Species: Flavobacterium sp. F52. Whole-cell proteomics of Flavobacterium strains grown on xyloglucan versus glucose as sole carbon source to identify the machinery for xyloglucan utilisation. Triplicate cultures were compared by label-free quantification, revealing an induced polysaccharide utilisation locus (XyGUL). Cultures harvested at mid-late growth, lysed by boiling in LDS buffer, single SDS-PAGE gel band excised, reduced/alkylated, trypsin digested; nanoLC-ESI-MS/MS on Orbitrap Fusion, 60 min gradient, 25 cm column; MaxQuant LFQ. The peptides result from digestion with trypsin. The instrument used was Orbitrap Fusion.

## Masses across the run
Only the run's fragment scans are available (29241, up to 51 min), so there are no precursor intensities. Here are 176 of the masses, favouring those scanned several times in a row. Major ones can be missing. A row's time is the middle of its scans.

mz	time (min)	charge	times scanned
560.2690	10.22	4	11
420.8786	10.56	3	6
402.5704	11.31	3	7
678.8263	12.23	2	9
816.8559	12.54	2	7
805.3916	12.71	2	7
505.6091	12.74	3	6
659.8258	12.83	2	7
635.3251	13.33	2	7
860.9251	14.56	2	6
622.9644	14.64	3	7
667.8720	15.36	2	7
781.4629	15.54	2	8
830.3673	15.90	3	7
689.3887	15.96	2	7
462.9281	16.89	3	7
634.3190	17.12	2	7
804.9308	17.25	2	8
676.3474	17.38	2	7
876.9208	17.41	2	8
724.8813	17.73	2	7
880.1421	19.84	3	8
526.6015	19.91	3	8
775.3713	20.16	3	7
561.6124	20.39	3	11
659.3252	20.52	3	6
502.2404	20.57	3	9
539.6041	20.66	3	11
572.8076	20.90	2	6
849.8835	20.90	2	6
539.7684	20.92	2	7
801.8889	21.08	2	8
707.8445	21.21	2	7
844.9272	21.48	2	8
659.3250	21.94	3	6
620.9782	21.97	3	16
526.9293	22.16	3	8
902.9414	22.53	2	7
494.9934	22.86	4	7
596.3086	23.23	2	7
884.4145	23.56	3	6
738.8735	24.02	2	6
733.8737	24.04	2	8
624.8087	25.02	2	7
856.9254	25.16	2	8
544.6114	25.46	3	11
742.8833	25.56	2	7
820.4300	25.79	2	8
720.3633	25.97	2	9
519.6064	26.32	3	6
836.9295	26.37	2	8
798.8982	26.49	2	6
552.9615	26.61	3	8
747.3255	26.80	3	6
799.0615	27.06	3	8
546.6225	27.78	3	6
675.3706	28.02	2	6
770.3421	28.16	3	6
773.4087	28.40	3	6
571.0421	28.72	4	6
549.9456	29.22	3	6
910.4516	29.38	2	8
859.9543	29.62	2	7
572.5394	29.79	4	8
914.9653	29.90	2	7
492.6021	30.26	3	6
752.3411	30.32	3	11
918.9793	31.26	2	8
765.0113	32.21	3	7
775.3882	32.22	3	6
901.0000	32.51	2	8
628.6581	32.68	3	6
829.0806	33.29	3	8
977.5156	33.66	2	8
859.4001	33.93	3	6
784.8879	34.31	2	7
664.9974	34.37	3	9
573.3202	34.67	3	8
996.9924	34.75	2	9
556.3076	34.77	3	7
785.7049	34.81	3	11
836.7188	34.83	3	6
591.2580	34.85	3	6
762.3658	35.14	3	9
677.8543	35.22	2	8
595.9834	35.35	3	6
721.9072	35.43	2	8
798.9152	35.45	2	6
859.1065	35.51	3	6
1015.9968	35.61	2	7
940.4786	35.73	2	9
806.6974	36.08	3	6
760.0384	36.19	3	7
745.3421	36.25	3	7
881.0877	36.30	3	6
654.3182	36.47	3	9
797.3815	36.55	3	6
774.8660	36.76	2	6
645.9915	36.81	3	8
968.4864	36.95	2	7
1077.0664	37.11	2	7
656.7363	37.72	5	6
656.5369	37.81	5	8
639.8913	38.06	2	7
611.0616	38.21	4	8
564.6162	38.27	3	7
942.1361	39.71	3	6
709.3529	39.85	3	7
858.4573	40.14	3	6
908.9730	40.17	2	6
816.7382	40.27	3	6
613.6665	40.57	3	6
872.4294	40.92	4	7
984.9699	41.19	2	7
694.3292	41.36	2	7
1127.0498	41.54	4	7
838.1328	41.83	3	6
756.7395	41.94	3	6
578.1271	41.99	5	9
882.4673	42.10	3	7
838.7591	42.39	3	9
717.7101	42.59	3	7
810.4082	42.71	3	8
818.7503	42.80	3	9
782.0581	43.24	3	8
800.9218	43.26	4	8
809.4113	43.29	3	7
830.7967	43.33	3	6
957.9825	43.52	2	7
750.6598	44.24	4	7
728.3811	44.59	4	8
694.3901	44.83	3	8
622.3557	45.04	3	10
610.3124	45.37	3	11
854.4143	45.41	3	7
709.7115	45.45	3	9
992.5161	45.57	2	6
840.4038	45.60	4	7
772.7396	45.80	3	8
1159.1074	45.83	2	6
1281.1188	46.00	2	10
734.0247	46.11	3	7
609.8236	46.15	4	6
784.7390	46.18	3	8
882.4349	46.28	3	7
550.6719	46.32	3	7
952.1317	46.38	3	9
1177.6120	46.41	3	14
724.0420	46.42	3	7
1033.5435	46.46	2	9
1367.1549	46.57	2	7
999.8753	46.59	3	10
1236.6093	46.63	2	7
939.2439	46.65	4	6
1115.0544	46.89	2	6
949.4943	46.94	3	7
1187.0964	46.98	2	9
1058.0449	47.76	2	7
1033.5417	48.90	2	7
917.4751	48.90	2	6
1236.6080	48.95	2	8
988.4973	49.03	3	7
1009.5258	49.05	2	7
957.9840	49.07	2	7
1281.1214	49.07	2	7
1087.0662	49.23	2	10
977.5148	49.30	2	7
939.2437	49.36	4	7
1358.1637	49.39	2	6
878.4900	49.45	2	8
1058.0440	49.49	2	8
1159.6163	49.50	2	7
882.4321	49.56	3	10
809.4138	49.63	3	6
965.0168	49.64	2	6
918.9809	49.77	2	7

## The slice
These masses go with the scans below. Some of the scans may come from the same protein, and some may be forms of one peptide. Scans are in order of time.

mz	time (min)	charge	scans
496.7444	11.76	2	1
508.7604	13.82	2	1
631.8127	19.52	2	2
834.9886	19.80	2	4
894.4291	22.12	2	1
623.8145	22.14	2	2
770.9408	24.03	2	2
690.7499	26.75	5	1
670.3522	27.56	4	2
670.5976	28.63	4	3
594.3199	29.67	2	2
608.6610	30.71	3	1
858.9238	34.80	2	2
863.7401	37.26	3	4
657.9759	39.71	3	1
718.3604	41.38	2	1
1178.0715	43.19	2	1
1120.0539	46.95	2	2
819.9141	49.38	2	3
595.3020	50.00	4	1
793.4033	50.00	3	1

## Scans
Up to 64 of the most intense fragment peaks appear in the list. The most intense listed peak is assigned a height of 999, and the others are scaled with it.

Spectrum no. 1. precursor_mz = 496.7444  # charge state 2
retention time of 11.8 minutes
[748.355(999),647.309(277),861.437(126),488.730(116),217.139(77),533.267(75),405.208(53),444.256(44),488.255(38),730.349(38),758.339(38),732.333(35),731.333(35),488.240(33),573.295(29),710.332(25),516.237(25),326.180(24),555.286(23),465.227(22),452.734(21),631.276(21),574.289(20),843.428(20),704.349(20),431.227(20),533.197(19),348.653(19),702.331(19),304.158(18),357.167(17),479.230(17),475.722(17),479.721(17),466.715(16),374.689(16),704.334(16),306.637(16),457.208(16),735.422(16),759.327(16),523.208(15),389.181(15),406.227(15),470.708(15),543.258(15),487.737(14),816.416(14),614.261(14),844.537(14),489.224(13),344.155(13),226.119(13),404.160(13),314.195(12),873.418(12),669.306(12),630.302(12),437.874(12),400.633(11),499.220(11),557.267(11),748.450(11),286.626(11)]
Peak labels: 304.16 (y2 +ER), 405.21 (y3 +T), 533.27 (y4 +Q), 647.31 (y5 +N), 748.36 (y6 +T), 374.69 (y6^2+), 861.44 (y7 +I), 431.23 (y7^2+), 516.24 (y4-NH3), 730.35 (y6-H2O), 731.33 (y6-NH3), 843.43 (y7-H2O), 217.14 (a2), 487.74 (parent-H2O^2+), 488.24 (parent-NH3^2+), 344.16 (int TNQ)
Likeliest peptide: MITNQTER (confidence 99%)
Protein: DNA-directed RNA polymerase subunit beta (rpoB, A0A444W1D3, Flavobacterium anhuiense)

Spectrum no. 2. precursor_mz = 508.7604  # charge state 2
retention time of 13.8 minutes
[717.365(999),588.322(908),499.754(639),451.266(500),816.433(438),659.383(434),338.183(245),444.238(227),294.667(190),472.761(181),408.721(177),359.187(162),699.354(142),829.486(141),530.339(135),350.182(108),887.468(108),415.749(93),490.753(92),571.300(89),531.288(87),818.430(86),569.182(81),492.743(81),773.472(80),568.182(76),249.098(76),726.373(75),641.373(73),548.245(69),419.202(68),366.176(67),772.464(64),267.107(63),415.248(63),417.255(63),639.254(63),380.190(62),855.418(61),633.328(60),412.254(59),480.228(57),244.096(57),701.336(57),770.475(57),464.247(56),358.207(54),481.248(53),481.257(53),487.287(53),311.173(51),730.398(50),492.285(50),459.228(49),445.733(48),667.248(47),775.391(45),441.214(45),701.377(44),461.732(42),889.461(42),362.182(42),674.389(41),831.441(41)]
Peak labels: 338.18 (y2 +YR), 451.27 (y3 +I), 588.32 (y4 +H), 294.67 (y4^2+), 717.37 (y5 +E), 359.19 (y5^2+), 816.43 (y6 +V), 408.72 (y6^2+), 887.47 (y7 +A), 444.24 (y7^2+), 571.30 (y4-NH3), 699.35 (y5-H2O), 350.18 (y5-H2O^2+), 548.25 (b5-H2O), 499.75 (parent-H2O^2+), 249.10 (int EH-H2O), 267.11 (int EH), 362.18 (int EHI-H2O), 366.18 (int VEH), 380.19 (int EHI)
Likeliest peptide: EAVEHIYR (confidence 99%)
Protein: DNA-directed RNA polymerase subunit beta (rpoB, A0A444W1D3, Flavobacterium anhuiense)

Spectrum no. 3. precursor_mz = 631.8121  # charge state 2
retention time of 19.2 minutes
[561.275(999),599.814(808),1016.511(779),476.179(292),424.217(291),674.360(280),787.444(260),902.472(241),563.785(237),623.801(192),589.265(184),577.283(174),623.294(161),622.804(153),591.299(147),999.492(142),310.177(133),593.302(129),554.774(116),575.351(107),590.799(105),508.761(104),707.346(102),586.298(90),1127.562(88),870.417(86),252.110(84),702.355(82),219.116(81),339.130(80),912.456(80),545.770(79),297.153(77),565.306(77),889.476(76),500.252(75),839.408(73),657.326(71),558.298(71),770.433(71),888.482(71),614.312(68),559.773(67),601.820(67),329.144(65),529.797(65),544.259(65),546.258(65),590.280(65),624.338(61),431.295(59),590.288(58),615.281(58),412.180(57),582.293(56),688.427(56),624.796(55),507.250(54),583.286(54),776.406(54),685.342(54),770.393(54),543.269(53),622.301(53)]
Peak labels: 310.18 (y2 +YK), 424.22 (y3 +N), 561.28 (y4 +H), 674.36 (y5 +I), 787.44 (y6 +L), 902.47 (y7 +D), 1016.51 (y8 +N), 508.76 (y8^2+), 558.30 (y9^2+ +V), 476.18 (b4), 589.27 (b5 +L), 702.36 (b6 +I), 839.41 (b7 +H), 543.27 (y4-H2O), 544.26 (y4-NH3), 657.33 (y5-NH3), 770.43 (y6-NH3), 999.49 (y8-NH3), 500.25 (y8-NH3^2+), 297.15 (b3-CH4SO), 412.18 (b4-CH4SO), 219.12 (a2), 599.81 (parent-CH4SO^2+), 622.80 (parent-H2O^2+), 623.29 (parent-NH3^2+), 252.11 (int HN), 329.14 (int VND), 623.80 (parent-NH3^2+ isotope)
Likeliest peptide: M(+15.99)VNDLIHNYK (confidence 99%)
Protein: DNA-directed RNA polymerase subunit beta (rpoB, A0A444W1D3, Flavobacterium anhuiense)

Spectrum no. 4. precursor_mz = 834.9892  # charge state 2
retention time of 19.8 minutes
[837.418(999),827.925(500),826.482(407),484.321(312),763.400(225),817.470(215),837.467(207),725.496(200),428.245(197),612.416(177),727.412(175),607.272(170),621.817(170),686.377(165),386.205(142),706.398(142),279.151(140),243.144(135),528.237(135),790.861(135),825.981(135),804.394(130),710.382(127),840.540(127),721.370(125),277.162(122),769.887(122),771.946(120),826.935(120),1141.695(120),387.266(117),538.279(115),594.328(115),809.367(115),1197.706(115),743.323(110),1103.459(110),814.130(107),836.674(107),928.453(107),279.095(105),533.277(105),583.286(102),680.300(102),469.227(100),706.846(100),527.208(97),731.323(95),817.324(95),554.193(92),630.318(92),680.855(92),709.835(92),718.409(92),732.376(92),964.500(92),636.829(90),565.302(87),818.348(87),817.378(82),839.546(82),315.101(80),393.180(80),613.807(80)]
Peak labels: 387.27 (y3 +IVR), 484.32 (y4 +P), 612.42 (y5 +K), 725.50 (y6 +L), 839.55 (y7 +N), 1197.71 (y11), 630.32 (b6), 825.98 (parent-H2O^2+), 826.48 (parent-NH3^2+)
Likeliest peptide: KTNQGTSINLKPIVR (confidence 90%)
Protein: DNA-directed RNA polymerase subunit beta (rpoB, A0A444W1D3, Flavobacterium anhuiense)

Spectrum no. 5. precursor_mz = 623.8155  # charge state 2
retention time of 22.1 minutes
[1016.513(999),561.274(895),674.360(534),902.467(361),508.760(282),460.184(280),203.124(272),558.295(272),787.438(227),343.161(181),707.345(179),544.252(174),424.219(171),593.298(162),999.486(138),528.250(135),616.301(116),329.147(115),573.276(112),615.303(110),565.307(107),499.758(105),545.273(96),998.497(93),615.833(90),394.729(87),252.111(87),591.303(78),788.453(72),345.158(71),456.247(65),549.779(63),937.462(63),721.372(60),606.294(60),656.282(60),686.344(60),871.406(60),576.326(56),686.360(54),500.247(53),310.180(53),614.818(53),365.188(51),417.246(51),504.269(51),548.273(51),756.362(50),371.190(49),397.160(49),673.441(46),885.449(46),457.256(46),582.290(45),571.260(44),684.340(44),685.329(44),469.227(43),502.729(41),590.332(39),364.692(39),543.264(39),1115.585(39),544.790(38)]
Against scan 3, this peptide measures about 15.99 Da lighter. Recurring here: that scan's y3, y4, y5, y6, y7, y8, y8^2+ and y9^2+. Moved by the same mass: that scan's b4 to 460.18, b5 to 573.28, b6 to 686.36.
Peak labels: 310.18 (y2 +YK), 424.22 (y3 +N), 561.27 (y4 +H), 674.36 (y5 +I), 787.44 (y6 +L), 902.47 (y7 +D), 1016.51 (y8 +N), 508.76 (y8^2+), 1115.59 (y9 +V), 558.30 (y9^2+), 345.16 (b3 +MVN), 460.18 (b4 +D), 573.28 (b5 +L), 686.36 (b6 +I), 937.46 (b8 +HN), 469.23 (b8^2+), 543.26 (y4-H2O), 544.25 (y4-NH3), 885.45 (y7-NH3), 998.50 (y8-H2O), 999.49 (y8-NH3), 499.76 (y8-H2O^2+), 500.25 (y8-NH3^2+), 549.78 (y9-NH3^2+), 203.12 (a2), 545.27 (a5), 614.82 (parent-H2O^2+), 615.30 (parent-NH3^2+), 252.11 (int HN), 329.15 (int VND), 343.16 (int NDL), 456.25 (int NDLI)
Likeliest peptide: MVNDLIHNYK (confidence 99%)
Protein: DNA-directed RNA polymerase subunit beta (rpoB, A0A444W1D3, Flavobacterium anhuiense)

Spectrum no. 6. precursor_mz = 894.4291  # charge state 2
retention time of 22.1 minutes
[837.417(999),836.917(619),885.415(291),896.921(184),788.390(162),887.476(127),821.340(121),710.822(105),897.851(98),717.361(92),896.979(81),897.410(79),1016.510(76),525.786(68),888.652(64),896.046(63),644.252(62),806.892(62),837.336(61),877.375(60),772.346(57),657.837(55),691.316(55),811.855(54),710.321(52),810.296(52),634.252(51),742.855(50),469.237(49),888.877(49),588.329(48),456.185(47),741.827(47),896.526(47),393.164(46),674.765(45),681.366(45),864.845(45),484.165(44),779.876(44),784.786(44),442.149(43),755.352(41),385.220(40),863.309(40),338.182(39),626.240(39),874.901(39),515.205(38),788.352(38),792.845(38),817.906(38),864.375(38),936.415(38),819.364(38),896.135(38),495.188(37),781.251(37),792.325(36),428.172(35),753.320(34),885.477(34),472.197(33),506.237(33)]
Compared with scan 2, this peptide measures about 771.34 Da heavier. Shared peaks include scan 2's y2, y4, y5 and y7.
Peak labels: 338.18 (y2 +YR), 588.33 (y4 +HI), 717.36 (y5 +E), 887.48 (y7 +AV), 1016.51 (y8 +E), 788.39 (y13^2+), 836.92 (y14^2+ +P), 428.17 (b4), 515.21 (b5 +S), 644.25 (b6 +E), 772.35 (b7 +K), 779.88 (y13-NH3^2+), 626.24 (b6-H2O), 885.42 (parent-H2O^2+), 837.42 (y14^2+ isotope)
Likeliest peptide: DPTNSEKEAVEHIYR (confidence 99%)
Protein: DNA-directed RNA polymerase subunit beta (rpoB, A0A444W1D3, Flavobacterium anhuiense)

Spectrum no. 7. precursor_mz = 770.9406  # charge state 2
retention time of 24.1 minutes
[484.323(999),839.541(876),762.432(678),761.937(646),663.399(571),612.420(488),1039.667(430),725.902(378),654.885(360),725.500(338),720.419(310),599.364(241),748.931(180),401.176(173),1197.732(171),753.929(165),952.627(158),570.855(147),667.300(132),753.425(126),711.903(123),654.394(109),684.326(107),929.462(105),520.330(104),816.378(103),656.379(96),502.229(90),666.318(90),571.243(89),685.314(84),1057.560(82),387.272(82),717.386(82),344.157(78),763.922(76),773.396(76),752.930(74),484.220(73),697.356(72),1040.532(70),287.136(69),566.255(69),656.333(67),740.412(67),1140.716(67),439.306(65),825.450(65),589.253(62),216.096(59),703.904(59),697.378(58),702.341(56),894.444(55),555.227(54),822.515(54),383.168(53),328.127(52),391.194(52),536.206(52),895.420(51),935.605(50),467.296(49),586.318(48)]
Against scan 4, this peptide measures about 128.10 Da lighter. The peaks in common include that scan's y3, y4, y5, y6, y7 and y11. Moved by the same mass: that scan's b6 to 502.23 (b5 here).
Peak labels: 387.27 (y3 +IVR), 484.32 (y4 +P), 612.42 (y5 +K), 725.50 (y6 +L), 839.54 (y7 +N), 952.63 (y8 +I), 1039.67 (y9 +S), 520.33 (y9^2+), 1140.72 (y10 +T), 570.86 (y10^2+), 1197.73 (y11 +G), 599.36 (y11^2+), 663.40 (y12^2+ +Q), 720.42 (y13^2+ +N), 216.10 (b2 +TN), 344.16 (b3 +Q), 401.18 (b4 +G), 502.23 (b5 +T), 589.25 (b6 +S), 702.34 (b7 +I), 816.38 (b8 +N), 929.46 (b9 +L), 1057.56 (b10 +K), 467.30 (y4-NH3), 822.52 (y7-NH3), 935.61 (y8-NH3), 654.39 (y12-H2O^2+), 654.89 (y12-NH3^2+), 711.90 (y13-NH3^2+), 383.17 (b4-H2O), 484.22 (b5-H2O), 571.24 (b6-H2O), 684.33 (b7-H2O), 685.31 (b7-NH3), 1040.53 (b10-NH3), 761.94 (parent-H2O^2+), 762.43 (parent-NH3^2+), 287.14 (int QGT)
Likeliest peptide: TNQGTSINLKPIVR (confidence 99%)
Protein: DNA-directed RNA polymerase subunit beta (rpoB, A0A444W1D3, Flavobacterium anhuiense)

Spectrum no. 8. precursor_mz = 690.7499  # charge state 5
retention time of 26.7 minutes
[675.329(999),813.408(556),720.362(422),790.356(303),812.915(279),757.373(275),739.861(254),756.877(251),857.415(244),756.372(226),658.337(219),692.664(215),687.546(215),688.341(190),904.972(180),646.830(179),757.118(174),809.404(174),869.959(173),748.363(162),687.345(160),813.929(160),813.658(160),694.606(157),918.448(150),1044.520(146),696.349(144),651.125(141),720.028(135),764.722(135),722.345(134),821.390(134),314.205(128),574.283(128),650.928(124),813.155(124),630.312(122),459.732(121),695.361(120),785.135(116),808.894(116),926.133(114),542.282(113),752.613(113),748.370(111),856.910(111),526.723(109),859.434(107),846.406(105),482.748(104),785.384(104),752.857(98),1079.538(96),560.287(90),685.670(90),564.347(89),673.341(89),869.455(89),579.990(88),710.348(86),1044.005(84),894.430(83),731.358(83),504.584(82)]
Peak labels: 675.33 (y6), 790.36 (y7 +D), 918.45 (y8 +K), 459.73 (y8^2+), 756.37 (y13^2+), 504.58 (y13^3+), 812.92 (y14^2+ +I), 542.28 (y14^3+), 869.46 (y15^2+ +I), 904.97 (y16^2+ +A), 696.35 (y18^3+ +DY), 1079.54 (y19^2+ +A), 720.03 (y19^3+), 314.21 (b3 +SIL), 564.35 (b5 +LH), 646.83 (b11^2+), 739.86 (b13^2+ +AD), 821.39 (b14^2+ +Y), 856.91 (b15^2+ +A), 574.28 (b10-NH3^2+), 673.34 (b12-H2O^2+), 687.35 (parent-NH3^5+), 687.55 (parent-NH3^5+ isotope), 756.88 (y13^2+ isotope), 757.37 (y13^2+ 2nd isotope), 869.96 (y15^2+ isotope)
Likeliest peptide: SILLHKEDNNQADYAIIHNTLQKDPTNSEK (confidence 90%)
Protein: DNA-directed RNA polymerase subunit beta (rpoB, A0A444W1D3, Flavobacterium anhuiense)

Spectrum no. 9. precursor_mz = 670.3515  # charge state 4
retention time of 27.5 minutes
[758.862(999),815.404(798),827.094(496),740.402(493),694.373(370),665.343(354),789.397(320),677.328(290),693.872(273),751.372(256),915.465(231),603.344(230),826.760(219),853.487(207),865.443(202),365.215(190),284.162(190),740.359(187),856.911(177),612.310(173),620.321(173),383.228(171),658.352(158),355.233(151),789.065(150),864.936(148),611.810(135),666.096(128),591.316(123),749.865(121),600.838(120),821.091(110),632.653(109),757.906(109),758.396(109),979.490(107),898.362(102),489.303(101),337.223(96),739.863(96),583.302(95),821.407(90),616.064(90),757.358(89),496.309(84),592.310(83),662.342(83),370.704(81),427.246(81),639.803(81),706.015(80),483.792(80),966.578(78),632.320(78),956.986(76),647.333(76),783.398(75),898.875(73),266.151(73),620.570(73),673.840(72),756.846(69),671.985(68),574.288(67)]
Compared with scan 8, the neutral mass is about 771.34 Da lighter. Recurring here: scan 8's b13^2+ and b15^2+. Moved by the same mass, divided by the ion's charge: scan 8's y13^2+ to 370.70 (y6^2+ here), y14^2+ to 427.25 (y7^2+ here), y15^2+ to 483.79 (y8^2+ here), y19^2+ to 693.87 (y12^2+ here).
Peak labels: 489.30 (y4), 603.34 (y5 +N), 740.40 (y6 +H), 370.70 (y6^2+), 853.49 (y7 +I), 427.25 (y7^2+), 966.58 (y8 +I), 483.79 (y8^2+), 600.84 (y10^2+ +YA), 658.35 (y11^2+ +D), 693.87 (y12^2+ +A), 757.91 (y13^2+ +Q), 751.37 (y19^3+), 789.07 (y20^3+ +L), 826.76 (y21^3+ +L), 620.32 (y21^4+), 739.86 (b13^2+), 856.91 (b15^2+ +YA), 574.29 (b10-NH3^2+), 673.84 (b12-NH3^2+), 666.10 (parent-NH3^4+), 620.57 (y21^4+ isotope), 694.37 (y12^2+ isotope), 789.40 (y20^3+ isotope), 827.09 (y21^3+ isotope)
Likeliest peptide: SILLHKEDNNQADYAIIHNTLQK (confidence 99%)
Protein: DNA-directed RNA polymerase subunit beta (rpoB, A0A444W1D3, Flavobacterium anhuiense)

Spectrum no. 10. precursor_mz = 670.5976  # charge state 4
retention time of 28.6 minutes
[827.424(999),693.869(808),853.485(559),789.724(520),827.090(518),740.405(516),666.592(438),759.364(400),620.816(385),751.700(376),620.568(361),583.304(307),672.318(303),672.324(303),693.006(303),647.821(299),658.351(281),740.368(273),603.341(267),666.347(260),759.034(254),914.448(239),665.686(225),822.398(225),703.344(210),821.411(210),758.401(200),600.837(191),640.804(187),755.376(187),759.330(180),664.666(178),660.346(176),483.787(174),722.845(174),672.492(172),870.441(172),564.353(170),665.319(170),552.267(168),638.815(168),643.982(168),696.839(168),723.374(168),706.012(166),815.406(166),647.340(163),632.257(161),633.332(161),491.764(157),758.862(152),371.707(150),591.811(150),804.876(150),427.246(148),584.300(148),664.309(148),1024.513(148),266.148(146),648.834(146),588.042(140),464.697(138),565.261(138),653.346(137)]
Relative to scan 9, this peptide measures about 0.98 Da heavier. Recurring here: that scan's y5, y6, y7, y7^2+, y8^2+, y10^2+, y11^2+ and y12^2+. Shifted by that mass, divided by the ion's charge: that scan's b13^2+ to 740.37, y19^3+ to 751.70, y21^3+ to 827.09, y21^4+ to 620.57.
Peak labels: 603.34 (y5), 740.41 (y6 +H), 853.49 (y7 +I), 427.25 (y7^2+), 483.79 (y8^2+ +I), 600.84 (y10^2+ +YA), 658.35 (y11^2+ +D), 693.87 (y12^2+ +A), 815.41 (y14^2+ +N(+0.98)Q), 706.01 (y18^3+), 751.70 (y19^3+ +H), 827.09 (y21^3+ +LL), 620.57 (y21^4+), 648.83 (y22^4+ +I), 564.35 (b5), 583.30 (b10^2+), 740.37 (b13^2+ +QAD), 647.34 (b17^3+), 693.01 (b18^3+ +H), 723.37 (y6-NH3), 638.82 (b11-NH3^2+), 666.35 (parent-NH3^4+), 620.82 (y21^4+ isotope), 666.59 (parent-NH3^4+ isotope), 827.42 (y21^3+ isotope)
Likeliest peptide: SILLHKEDNN(+0.98)QADYAIIHNTLQK (confidence 65%) / SILLHKEDN(+0.98)NQADYAIIHNTLQK (confidence 20%) / SILLHKEDNNQ(+0.98)ADYAIIHNTLQK (confidence 10%)
Protein: DNA-directed RNA polymerase subunit beta (rpoB, A0A444W1D3, Flavobacterium anhuiense)

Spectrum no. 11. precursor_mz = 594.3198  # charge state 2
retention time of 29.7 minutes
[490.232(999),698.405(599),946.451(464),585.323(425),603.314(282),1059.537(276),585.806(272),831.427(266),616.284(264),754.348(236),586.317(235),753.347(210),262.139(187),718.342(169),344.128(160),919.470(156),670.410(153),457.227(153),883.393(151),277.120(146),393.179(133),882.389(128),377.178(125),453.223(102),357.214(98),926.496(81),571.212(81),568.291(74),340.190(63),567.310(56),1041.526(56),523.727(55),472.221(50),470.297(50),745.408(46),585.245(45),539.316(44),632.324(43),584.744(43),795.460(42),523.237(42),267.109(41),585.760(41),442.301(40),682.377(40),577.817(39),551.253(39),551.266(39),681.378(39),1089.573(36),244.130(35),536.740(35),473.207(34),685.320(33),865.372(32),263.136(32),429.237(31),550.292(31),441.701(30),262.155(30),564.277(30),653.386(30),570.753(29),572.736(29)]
Peak labels: 262.14 (y2 +DK), 393.18 (y3 +M), 490.23 (y4 +P), 603.31 (y5 +I), 718.34 (y6 +D), 831.43 (y7 +L), 946.45 (y8 +D), 1059.54 (y9 +L), 357.21 (b3 +KLD), 470.30 (b4 +L), 585.32 (b5 +D), 698.41 (b6 +I), 795.46 (b7 +P), 926.50 (b8 +M), 1041.53 (b9 +D), 244.13 (y2-H2O), 472.22 (y4-H2O), 473.21 (y4-NH3), 340.19 (b3-NH3), 567.31 (b5-H2O), 568.29 (b5-NH3), 681.38 (b6-NH3), 442.30 (a4), 670.41 (a6), 585.81 (parent-NH3^2+), 344.13 (int PMD), 457.23 (int LDLD)
Likeliest peptide: KLDLDIPMDK (confidence 99%)
Protein: DNA-directed RNA polymerase subunit beta (rpoB, A0A444W1D3, Flavobacterium anhuiense)

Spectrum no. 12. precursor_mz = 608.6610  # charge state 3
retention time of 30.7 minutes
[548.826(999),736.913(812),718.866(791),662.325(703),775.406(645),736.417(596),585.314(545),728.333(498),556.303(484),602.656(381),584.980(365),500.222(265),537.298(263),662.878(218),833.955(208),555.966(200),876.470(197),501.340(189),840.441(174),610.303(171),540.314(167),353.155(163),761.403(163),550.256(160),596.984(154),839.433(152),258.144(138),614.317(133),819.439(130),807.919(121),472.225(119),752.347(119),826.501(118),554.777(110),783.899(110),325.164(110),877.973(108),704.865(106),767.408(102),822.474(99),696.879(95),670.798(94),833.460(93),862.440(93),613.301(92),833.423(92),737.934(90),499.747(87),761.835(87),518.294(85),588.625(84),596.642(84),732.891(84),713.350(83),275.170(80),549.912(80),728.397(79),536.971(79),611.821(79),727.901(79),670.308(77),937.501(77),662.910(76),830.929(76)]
Peak labels: 275.17 (y2 +QK), 501.34 (y4 +LI), 826.50 (y7 +PLD), 548.83 (y9^2+ +NR), 662.88 (y11^2+ +ID), 736.42 (y12^2+ +F), 833.46 (y14^2+ +GH), 584.98 (y15^3+ +S), 353.16 (b4), 500.22 (b5 +F), 613.30 (b6 +I), 728.33 (b7 +D), 499.75 (b9^2+ +NR), 662.33 (b12^2+ +PLD), 718.87 (b13^2+ +L), 775.41 (b14^2+ +I), 839.43 (b15^2+ +Q), 258.14 (y2-NH3), 540.31 (y9-NH3^2+), 727.90 (y12-NH3^2+), 830.93 (b15-NH3^2+), 472.23 (a5), 585.31 (a6), 602.66 (parent-H2O^3+), 728.40 (y12-NH3^2+ isotope), 736.91 (y12^2+ isotope)
Likeliest peptide: ASGHFIDNRPLDLIQK (confidence 99%)
Protein: Beta-lactamase (BB050_01423, A0AAC9GHR1, Flavobacterium anhuiense)

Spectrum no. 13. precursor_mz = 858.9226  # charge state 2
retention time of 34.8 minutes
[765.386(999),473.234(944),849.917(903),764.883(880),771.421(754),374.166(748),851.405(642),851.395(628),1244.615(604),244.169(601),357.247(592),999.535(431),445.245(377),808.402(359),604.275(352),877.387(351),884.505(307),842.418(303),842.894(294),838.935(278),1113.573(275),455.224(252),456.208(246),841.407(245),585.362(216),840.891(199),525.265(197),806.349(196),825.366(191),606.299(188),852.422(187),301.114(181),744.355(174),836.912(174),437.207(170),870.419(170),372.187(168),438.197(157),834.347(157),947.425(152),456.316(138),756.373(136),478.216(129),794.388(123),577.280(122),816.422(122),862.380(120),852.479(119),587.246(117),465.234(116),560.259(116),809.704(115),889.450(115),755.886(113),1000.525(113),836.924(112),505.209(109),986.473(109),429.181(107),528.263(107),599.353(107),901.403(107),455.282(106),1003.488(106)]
Peak labels: 244.17 (y2 +PK), 357.25 (y3 +L), 456.32 (y4 +V), 585.36 (y5 +E), 771.42 (y7 +GE), 884.51 (y8 +L), 999.54 (y9 +D), 1113.57 (y10 +N), 1244.62 (y11 +M), 764.88 (y14^2+ +QGV), 808.40 (y15^2+ +S), 374.17 (b4), 473.23 (b5 +V), 604.28 (b6 +M), 755.89 (y14-H2O^2+), 756.37 (y14-NH3^2+), 455.22 (b5-H2O), 456.21 (b5-NH3), 587.25 (b6-NH3), 849.92 (parent-H2O^2+), 372.19 (int SQGV), 765.39 (y14^2+ isotope)
Likeliest peptide: TSQGVMNDLGEEVLPK (confidence 99%)
Protein: DNA-directed RNA polymerase subunit beta (rpoB, A0A444W1D3, Flavobacterium anhuiense)

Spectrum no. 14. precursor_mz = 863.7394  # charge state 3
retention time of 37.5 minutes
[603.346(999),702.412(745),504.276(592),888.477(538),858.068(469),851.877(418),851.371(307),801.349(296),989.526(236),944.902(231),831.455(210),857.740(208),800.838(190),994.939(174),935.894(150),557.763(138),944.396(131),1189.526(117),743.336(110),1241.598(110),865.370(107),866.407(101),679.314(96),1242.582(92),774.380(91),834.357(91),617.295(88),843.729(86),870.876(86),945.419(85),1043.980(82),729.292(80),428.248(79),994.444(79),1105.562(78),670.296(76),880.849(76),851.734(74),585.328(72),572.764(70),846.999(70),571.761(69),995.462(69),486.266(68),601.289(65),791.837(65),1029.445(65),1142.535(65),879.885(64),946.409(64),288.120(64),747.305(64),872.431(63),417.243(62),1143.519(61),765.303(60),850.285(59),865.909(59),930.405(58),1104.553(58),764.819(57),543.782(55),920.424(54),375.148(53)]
Peak labels: 417.24 (y3 +IER), 504.28 (y4 +S), 603.35 (y5 +V), 702.41 (y6 +V), 831.46 (y7 +E), 888.48 (y8 +G), 989.53 (y9 +T), 1104.55 (y10 +D), 617.30 (y11^2+ +E), 428.25 (b4), 995.46 (b8), 1142.54 (b9 +F), 571.76 (b9^2+), 1241.60 (b10 +V), 743.34 (b12^2+ +DE), 800.84 (b13^2+ +D), 851.37 (b14^2+ +T), 879.89 (b15^2+ +G), 944.40 (b16^2+ +E), 1143.52 (b20^2+), 486.27 (y4-H2O), 585.33 (y5-H2O), 543.78 (y10-H2O^2+), 670.30 (b11-NH3^2+), 791.84 (b13-H2O^2+), 870.88 (b15-H2O^2+), 935.89 (b16-NH3^2+), 857.74 (parent-H2O^3+), 858.07 (parent-NH3^3+), 288.12 (int TGE), 851.88 (b14^2+ isotope), 944.90 (b16^2+ isotope), 1105.56 (y10 isotope)
Likeliest peptide: VLNTWHEDFVDEDTGEVVSIER (confidence 99%)
Protein: DNA-directed RNA polymerase subunit beta (rpoB, A0A444W1D3, Flavobacterium anhuiense)

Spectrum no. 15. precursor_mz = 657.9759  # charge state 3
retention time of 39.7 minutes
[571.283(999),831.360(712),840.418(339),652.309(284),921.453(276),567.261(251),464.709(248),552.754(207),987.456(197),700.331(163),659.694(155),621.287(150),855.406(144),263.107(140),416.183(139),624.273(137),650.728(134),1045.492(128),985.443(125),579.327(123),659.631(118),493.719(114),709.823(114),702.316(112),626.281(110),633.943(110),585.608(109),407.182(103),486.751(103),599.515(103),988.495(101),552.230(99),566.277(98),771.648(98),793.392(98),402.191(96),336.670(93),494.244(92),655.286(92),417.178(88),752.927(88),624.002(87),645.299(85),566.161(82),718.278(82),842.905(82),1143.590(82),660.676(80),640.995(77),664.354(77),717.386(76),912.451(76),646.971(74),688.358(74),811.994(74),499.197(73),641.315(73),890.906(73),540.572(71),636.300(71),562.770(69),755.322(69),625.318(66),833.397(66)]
Peak labels: 840.42 (y7), 494.24 (y8^2+ +F), 571.28 (y10^2+ +PG), 700.33 (y12^2+ +EE), 842.91 (y14^2+ +RE), 702.32 (b6), 831.36 (b7 +E), 416.18 (b7^2+), 464.71 (b8^2+ +P), 985.44 (b9 +G), 624.27 (b11^2+ +FD), 562.77 (y10-NH3^2+), 407.18 (b7-H2O^2+), 652.31 (parent-NH3^3+)
Likeliest peptide: MGVREEEPGFDFNGFLK (confidence 99%)
Protein: Beta-lactamase (BB050_01423, A0AAC9GHR1, Flavobacterium anhuiense)

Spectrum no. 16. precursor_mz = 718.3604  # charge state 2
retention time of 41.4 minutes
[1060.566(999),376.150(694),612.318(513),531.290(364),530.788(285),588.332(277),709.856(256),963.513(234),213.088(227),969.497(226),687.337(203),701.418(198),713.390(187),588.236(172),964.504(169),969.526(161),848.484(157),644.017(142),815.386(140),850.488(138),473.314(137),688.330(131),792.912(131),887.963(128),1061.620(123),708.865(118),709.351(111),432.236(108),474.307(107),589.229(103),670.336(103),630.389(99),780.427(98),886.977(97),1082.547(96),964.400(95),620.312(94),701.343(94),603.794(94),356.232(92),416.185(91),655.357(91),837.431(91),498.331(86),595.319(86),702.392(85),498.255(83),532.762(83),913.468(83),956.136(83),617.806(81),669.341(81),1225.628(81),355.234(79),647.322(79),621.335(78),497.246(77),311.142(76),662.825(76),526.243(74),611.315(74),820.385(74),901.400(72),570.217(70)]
Peak labels: 588.33 (y5), 701.42 (y6 +L), 848.48 (y7 +F), 963.51 (y8 +D), 1060.57 (y9 +P), 530.79 (y9^2+), 612.32 (y10^2+ +Y), 213.09 (b2 +PD), 376.15 (b3 +Y), 356.23 (y3-H2O), 570.22 (b5-H2O), 709.35 (parent-H2O^2+), 687.34 (int PDFLDV), 531.29 (y9^2+ isotope)
Likeliest peptide: PDYPDFLDVQVK (confidence 99%)
Protein: DNA-directed RNA polymerase subunit beta (rpoB, A0A444W1D3, Flavobacterium anhuiense)

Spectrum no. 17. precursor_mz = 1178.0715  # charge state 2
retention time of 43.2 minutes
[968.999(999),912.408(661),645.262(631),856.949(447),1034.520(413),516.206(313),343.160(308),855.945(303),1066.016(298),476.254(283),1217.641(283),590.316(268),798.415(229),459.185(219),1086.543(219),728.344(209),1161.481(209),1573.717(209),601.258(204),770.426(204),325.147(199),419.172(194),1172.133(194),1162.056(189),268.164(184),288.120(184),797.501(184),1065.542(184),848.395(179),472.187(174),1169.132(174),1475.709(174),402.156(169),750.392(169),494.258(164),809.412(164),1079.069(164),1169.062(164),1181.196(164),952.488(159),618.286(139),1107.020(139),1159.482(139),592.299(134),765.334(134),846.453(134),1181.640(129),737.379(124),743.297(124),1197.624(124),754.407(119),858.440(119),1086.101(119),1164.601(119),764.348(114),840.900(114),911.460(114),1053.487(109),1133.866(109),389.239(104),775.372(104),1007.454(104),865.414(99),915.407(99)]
Peak labels: 389.24 (y3 +ELK), 770.43 (y6 +LMH), 1217.64 (y10), 855.95 (y15^2+), 969.00 (y17^2+ +PE), 1034.52 (y18^2+ +M), 288.12 (b3 +GET), 516.21 (b5 +MP), 645.26 (b6 +E), 912.41 (b9 +PGL), 798.42 (y14-H2O^2+), 911.46 (y16-H2O^2+), 1169.06 (parent-H2O^2+)
Likeliest peptide: GETMPEPGLPESFNVLMHELK (confidence 90%)
Protein: DNA-directed RNA polymerase subunit beta (rpoB, A0A444W1D3, Flavobacterium anhuiense)

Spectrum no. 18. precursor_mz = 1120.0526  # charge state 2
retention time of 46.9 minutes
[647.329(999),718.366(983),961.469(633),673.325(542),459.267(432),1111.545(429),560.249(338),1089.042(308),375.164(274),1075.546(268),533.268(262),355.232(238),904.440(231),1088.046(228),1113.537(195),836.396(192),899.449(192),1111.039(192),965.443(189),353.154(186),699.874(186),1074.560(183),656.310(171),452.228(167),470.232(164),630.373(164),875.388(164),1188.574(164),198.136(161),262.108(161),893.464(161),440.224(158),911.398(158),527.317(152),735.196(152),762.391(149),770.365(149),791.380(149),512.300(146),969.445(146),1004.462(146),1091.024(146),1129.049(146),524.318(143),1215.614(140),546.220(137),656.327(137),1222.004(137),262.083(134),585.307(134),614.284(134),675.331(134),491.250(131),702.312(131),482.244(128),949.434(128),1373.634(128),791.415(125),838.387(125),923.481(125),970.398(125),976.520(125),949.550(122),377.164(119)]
Peak labels: 459.27 (y4), 647.33 (y6 +GM), 718.37 (y7 +A), 904.44 (y8 +W), 961.47 (y9 +G), 1074.56 (y10 +L), 262.08 (b2 +M(+15.99)N), 375.16 (b3 +I), 560.25 (b5 +GQ), 673.33 (b6 +I), 836.40 (b7 +Y), 965.44 (b8 +E), 656.31 (b6-NH3), 1088.05 (parent-CH4SO^2+), 1111.04 (parent-H2O^2+), 1111.55 (parent-NH3^2+)
Likeliest peptide: M(+15.99)NIGQIYETVLGWAGMNLGR (confidence 99%)
Protein: DNA-directed RNA polymerase subunit beta (rpoB, A0A444W1D3, Flavobacterium anhuiense)

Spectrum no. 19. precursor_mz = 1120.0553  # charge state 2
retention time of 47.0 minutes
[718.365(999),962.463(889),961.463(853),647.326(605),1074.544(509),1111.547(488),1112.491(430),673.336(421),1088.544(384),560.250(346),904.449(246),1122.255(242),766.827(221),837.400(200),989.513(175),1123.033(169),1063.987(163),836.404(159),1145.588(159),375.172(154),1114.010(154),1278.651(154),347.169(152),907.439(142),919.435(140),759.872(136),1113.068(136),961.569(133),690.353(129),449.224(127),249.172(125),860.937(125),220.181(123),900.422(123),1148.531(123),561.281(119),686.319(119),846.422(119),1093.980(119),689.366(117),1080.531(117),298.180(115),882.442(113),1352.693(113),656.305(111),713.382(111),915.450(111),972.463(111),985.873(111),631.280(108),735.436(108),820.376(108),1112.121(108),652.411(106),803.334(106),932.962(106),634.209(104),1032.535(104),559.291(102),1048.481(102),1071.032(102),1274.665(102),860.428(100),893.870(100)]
The same precursor as scan 18 and at about the same time. Shared peaks include scan 18's b5, b6, b7, y6, y7, y8, y9 and y10.
Peak labels: 647.33 (y6), 718.37 (y7 +A), 904.45 (y8 +W), 961.46 (y9 +G), 1074.54 (y10 +L), 1274.67 (y12 +TV), 932.96 (y17^2+), 989.51 (y18^2+ +I), 375.17 (b3 +M(+15.99)NI), 560.25 (b5 +GQ), 673.34 (b6 +I), 836.40 (b7 +Y), 1278.65 (b11), 656.31 (b6-NH3), 1048.48 (b9-H2O), 1148.53 (b10-NH3), 347.17 (a3), 1111.55 (parent-NH3^2+), 962.46 (y9 isotope)
Likeliest peptide: M(+15.99)NIGQIYETVLGWAGMNLGR (confidence 99%)
Protein: DNA-directed RNA polymerase subunit beta (rpoB, A0A444W1D3, Flavobacterium anhuiense)

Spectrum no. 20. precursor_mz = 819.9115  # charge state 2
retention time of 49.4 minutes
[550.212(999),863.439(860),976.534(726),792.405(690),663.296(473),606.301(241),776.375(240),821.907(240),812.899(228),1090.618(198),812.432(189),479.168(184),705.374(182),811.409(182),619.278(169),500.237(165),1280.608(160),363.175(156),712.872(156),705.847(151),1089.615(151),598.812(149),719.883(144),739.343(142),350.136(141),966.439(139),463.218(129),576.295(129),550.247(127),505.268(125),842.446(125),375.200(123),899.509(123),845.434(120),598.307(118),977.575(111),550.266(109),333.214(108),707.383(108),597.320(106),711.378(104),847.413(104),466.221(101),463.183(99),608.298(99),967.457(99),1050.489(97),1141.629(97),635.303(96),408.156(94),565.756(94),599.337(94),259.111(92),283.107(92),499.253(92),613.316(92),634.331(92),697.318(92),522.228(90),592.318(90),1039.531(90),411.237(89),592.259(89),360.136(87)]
Peak labels: 505.27 (y5), 606.30 (y6 +T), 705.37 (y7 +V), 792.41 (y8 +S), 863.44 (y9 +A), 976.53 (y10 +L), 1089.62 (y11 +I), 719.88 (y14^2+ +YDA), 479.17 (b4), 550.21 (b5 +A), 663.30 (b6 +I), 776.38 (b7 +L), 847.41 (b8 +A), 845.43 (y9-H2O), 635.30 (a6), 811.41 (parent-NH3^2+), 463.22 (int YDAI), 1090.62 (y11 isotope)
Likeliest peptide: AEYDAILASVTDATAK (confidence 99%)

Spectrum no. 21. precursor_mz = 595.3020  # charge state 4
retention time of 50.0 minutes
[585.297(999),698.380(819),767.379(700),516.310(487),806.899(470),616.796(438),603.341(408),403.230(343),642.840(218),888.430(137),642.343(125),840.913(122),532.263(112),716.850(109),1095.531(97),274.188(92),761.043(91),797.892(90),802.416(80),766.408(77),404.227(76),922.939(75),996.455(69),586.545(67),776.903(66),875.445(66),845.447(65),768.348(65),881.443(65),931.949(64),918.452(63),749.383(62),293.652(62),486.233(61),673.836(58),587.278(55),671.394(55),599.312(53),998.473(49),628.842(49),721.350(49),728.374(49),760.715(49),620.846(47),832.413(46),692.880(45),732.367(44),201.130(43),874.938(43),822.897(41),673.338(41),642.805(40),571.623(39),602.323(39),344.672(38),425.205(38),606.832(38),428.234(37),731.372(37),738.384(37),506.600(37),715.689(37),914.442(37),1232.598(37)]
Peak labels: 274.19 (y2 +VR), 403.23 (y3 +E), 516.31 (y4 +L), 603.34 (y5 +S), 766.41 (y6 +Y), 881.44 (y7 +D), 996.46 (y8 +D), 1095.53 (y9 +V), 1232.60 (y10 +H), 616.80 (y10^2+), 673.34 (y11^2+ +I), 716.85 (y12^2+ +S), 767.38 (y13^2+ +T), 840.91 (y14^2+ +F), 585.30 (b5), 698.38 (b6 +I), 845.45 (b7 +F), 642.34 (b11^2+), 749.38 (b13^2+ +VD), 806.90 (b14^2+ +D), 888.43 (b15^2+ +Y), 931.95 (b16^2+ +S), 832.41 (y14-NH3^2+), 797.89 (b14-H2O^2+), 922.94 (b16-H2O^2+), 673.84 (y11^2+ isotope)
Likeliest peptide: VVRDDIFTSIHVDDYSLEVR (confidence 99%)
Protein: DNA-directed RNA polymerase subunit beta (rpoB, A0A444W1D3, Flavobacterium anhuiense)

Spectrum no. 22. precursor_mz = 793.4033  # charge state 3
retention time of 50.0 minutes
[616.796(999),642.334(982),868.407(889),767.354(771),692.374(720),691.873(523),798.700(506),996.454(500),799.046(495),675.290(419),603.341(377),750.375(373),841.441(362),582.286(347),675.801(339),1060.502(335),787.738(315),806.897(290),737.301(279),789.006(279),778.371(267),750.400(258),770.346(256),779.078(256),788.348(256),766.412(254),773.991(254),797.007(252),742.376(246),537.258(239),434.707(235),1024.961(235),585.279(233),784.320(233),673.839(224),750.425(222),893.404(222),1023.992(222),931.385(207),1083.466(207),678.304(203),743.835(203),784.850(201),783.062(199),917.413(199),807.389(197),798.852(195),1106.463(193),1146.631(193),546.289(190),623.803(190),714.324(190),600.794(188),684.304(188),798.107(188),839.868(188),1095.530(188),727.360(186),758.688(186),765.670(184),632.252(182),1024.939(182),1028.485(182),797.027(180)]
Same neutral mass as scan 21, in a different charge state and at about the same time. Shared peaks include scan 21's b11^2+, b14^2+, y5, y6, y8, y9 and y10^2+.
Peak labels: 603.34 (y5), 766.41 (y6 +Y), 996.45 (y8 +DD), 1095.53 (y9 +V), 616.80 (y10^2+ +H), 727.36 (y18^3+), 1146.63 (b10), 642.33 (b11^2+ +H), 691.87 (b12^2+ +V), 806.90 (b14^2+ +DD), 787.74 (parent-NH3^3+), 692.37 (b12^2+ isotope)
Likeliest peptide: VVRDDIFTSIHVDDYSLEVR (confidence 90%)
Protein: DNA-directed RNA polymerase subunit beta (rpoB, A0A444W1D3, Flavobacterium anhuiense)

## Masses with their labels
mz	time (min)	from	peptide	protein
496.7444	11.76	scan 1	MITNQTER	rpoB
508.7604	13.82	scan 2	EAVEHIYR	rpoB
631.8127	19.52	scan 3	M(+15.99)VNDLIHNYK	rpoB
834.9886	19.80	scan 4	KTNQGTSINLKPIVR	rpoB
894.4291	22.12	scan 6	DPTNSEKEAVEHIYR	rpoB
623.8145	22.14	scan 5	MVNDLIHNYK	rpoB
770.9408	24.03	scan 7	TNQGTSINLKPIVR	rpoB
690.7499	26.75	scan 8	SILLHKEDNNQADYAIIHNTLQKDPTNSEK	rpoB
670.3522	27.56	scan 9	SILLHKEDNNQADYAIIHNTLQK	rpoB
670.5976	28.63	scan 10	SILLHKEDNN(+0.98)QADYAIIHNTLQK (site uncertain)	rpoB
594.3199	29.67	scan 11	KLDLDIPMDK	rpoB
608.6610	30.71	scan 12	ASGHFIDNRPLDLIQK	Beta-lactamase (A0AAC9GHR1)
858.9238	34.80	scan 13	TSQGVMNDLGEEVLPK	rpoB
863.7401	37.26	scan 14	VLNTWHEDFVDEDTGEVVSIER	rpoB
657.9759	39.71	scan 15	MGVREEEPGFDFNGFLK	Beta-lactamase (A0AAC9GHR1)
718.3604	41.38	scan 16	PDYPDFLDVQVK	rpoB
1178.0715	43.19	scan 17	GETMPEPGLPESFNVLMHELK	rpoB
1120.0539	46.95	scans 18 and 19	M(+15.99)NIGQIYETVLGWAGMNLGR	rpoB
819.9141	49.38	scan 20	AEYDAILASVTDATAK	-
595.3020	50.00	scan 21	VVRDDIFTSIHVDDYSLEVR	rpoB
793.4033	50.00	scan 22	VVRDDIFTSIHVDDYSLEVR	rpoB

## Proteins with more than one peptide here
- Scans 1, 2, 3, 4, 5, 6, 7, 8, 9, 10, 11, 13, 14, 16, 17, 18, 19, 21 and 22: 15 peptides of DNA-directed RNA polymerase subunit beta (rpoB, A0A444W1D3, Flavobacterium anhuiense). These scans cover residues 1-8, 18-29, 244-265, 291-328, 368-377, 723-737, 787-806, 946-961, 993-1002, 1090-1109 and 1240-1260 of its 1270 residues.
- Scans 12 and 15: 2 peptides of Beta-lactamase (BB050_01423, A0AAC9GHR1, Flavobacterium anhuiense). These scans cover residues 39-54 and 425-441 of its 449 residues.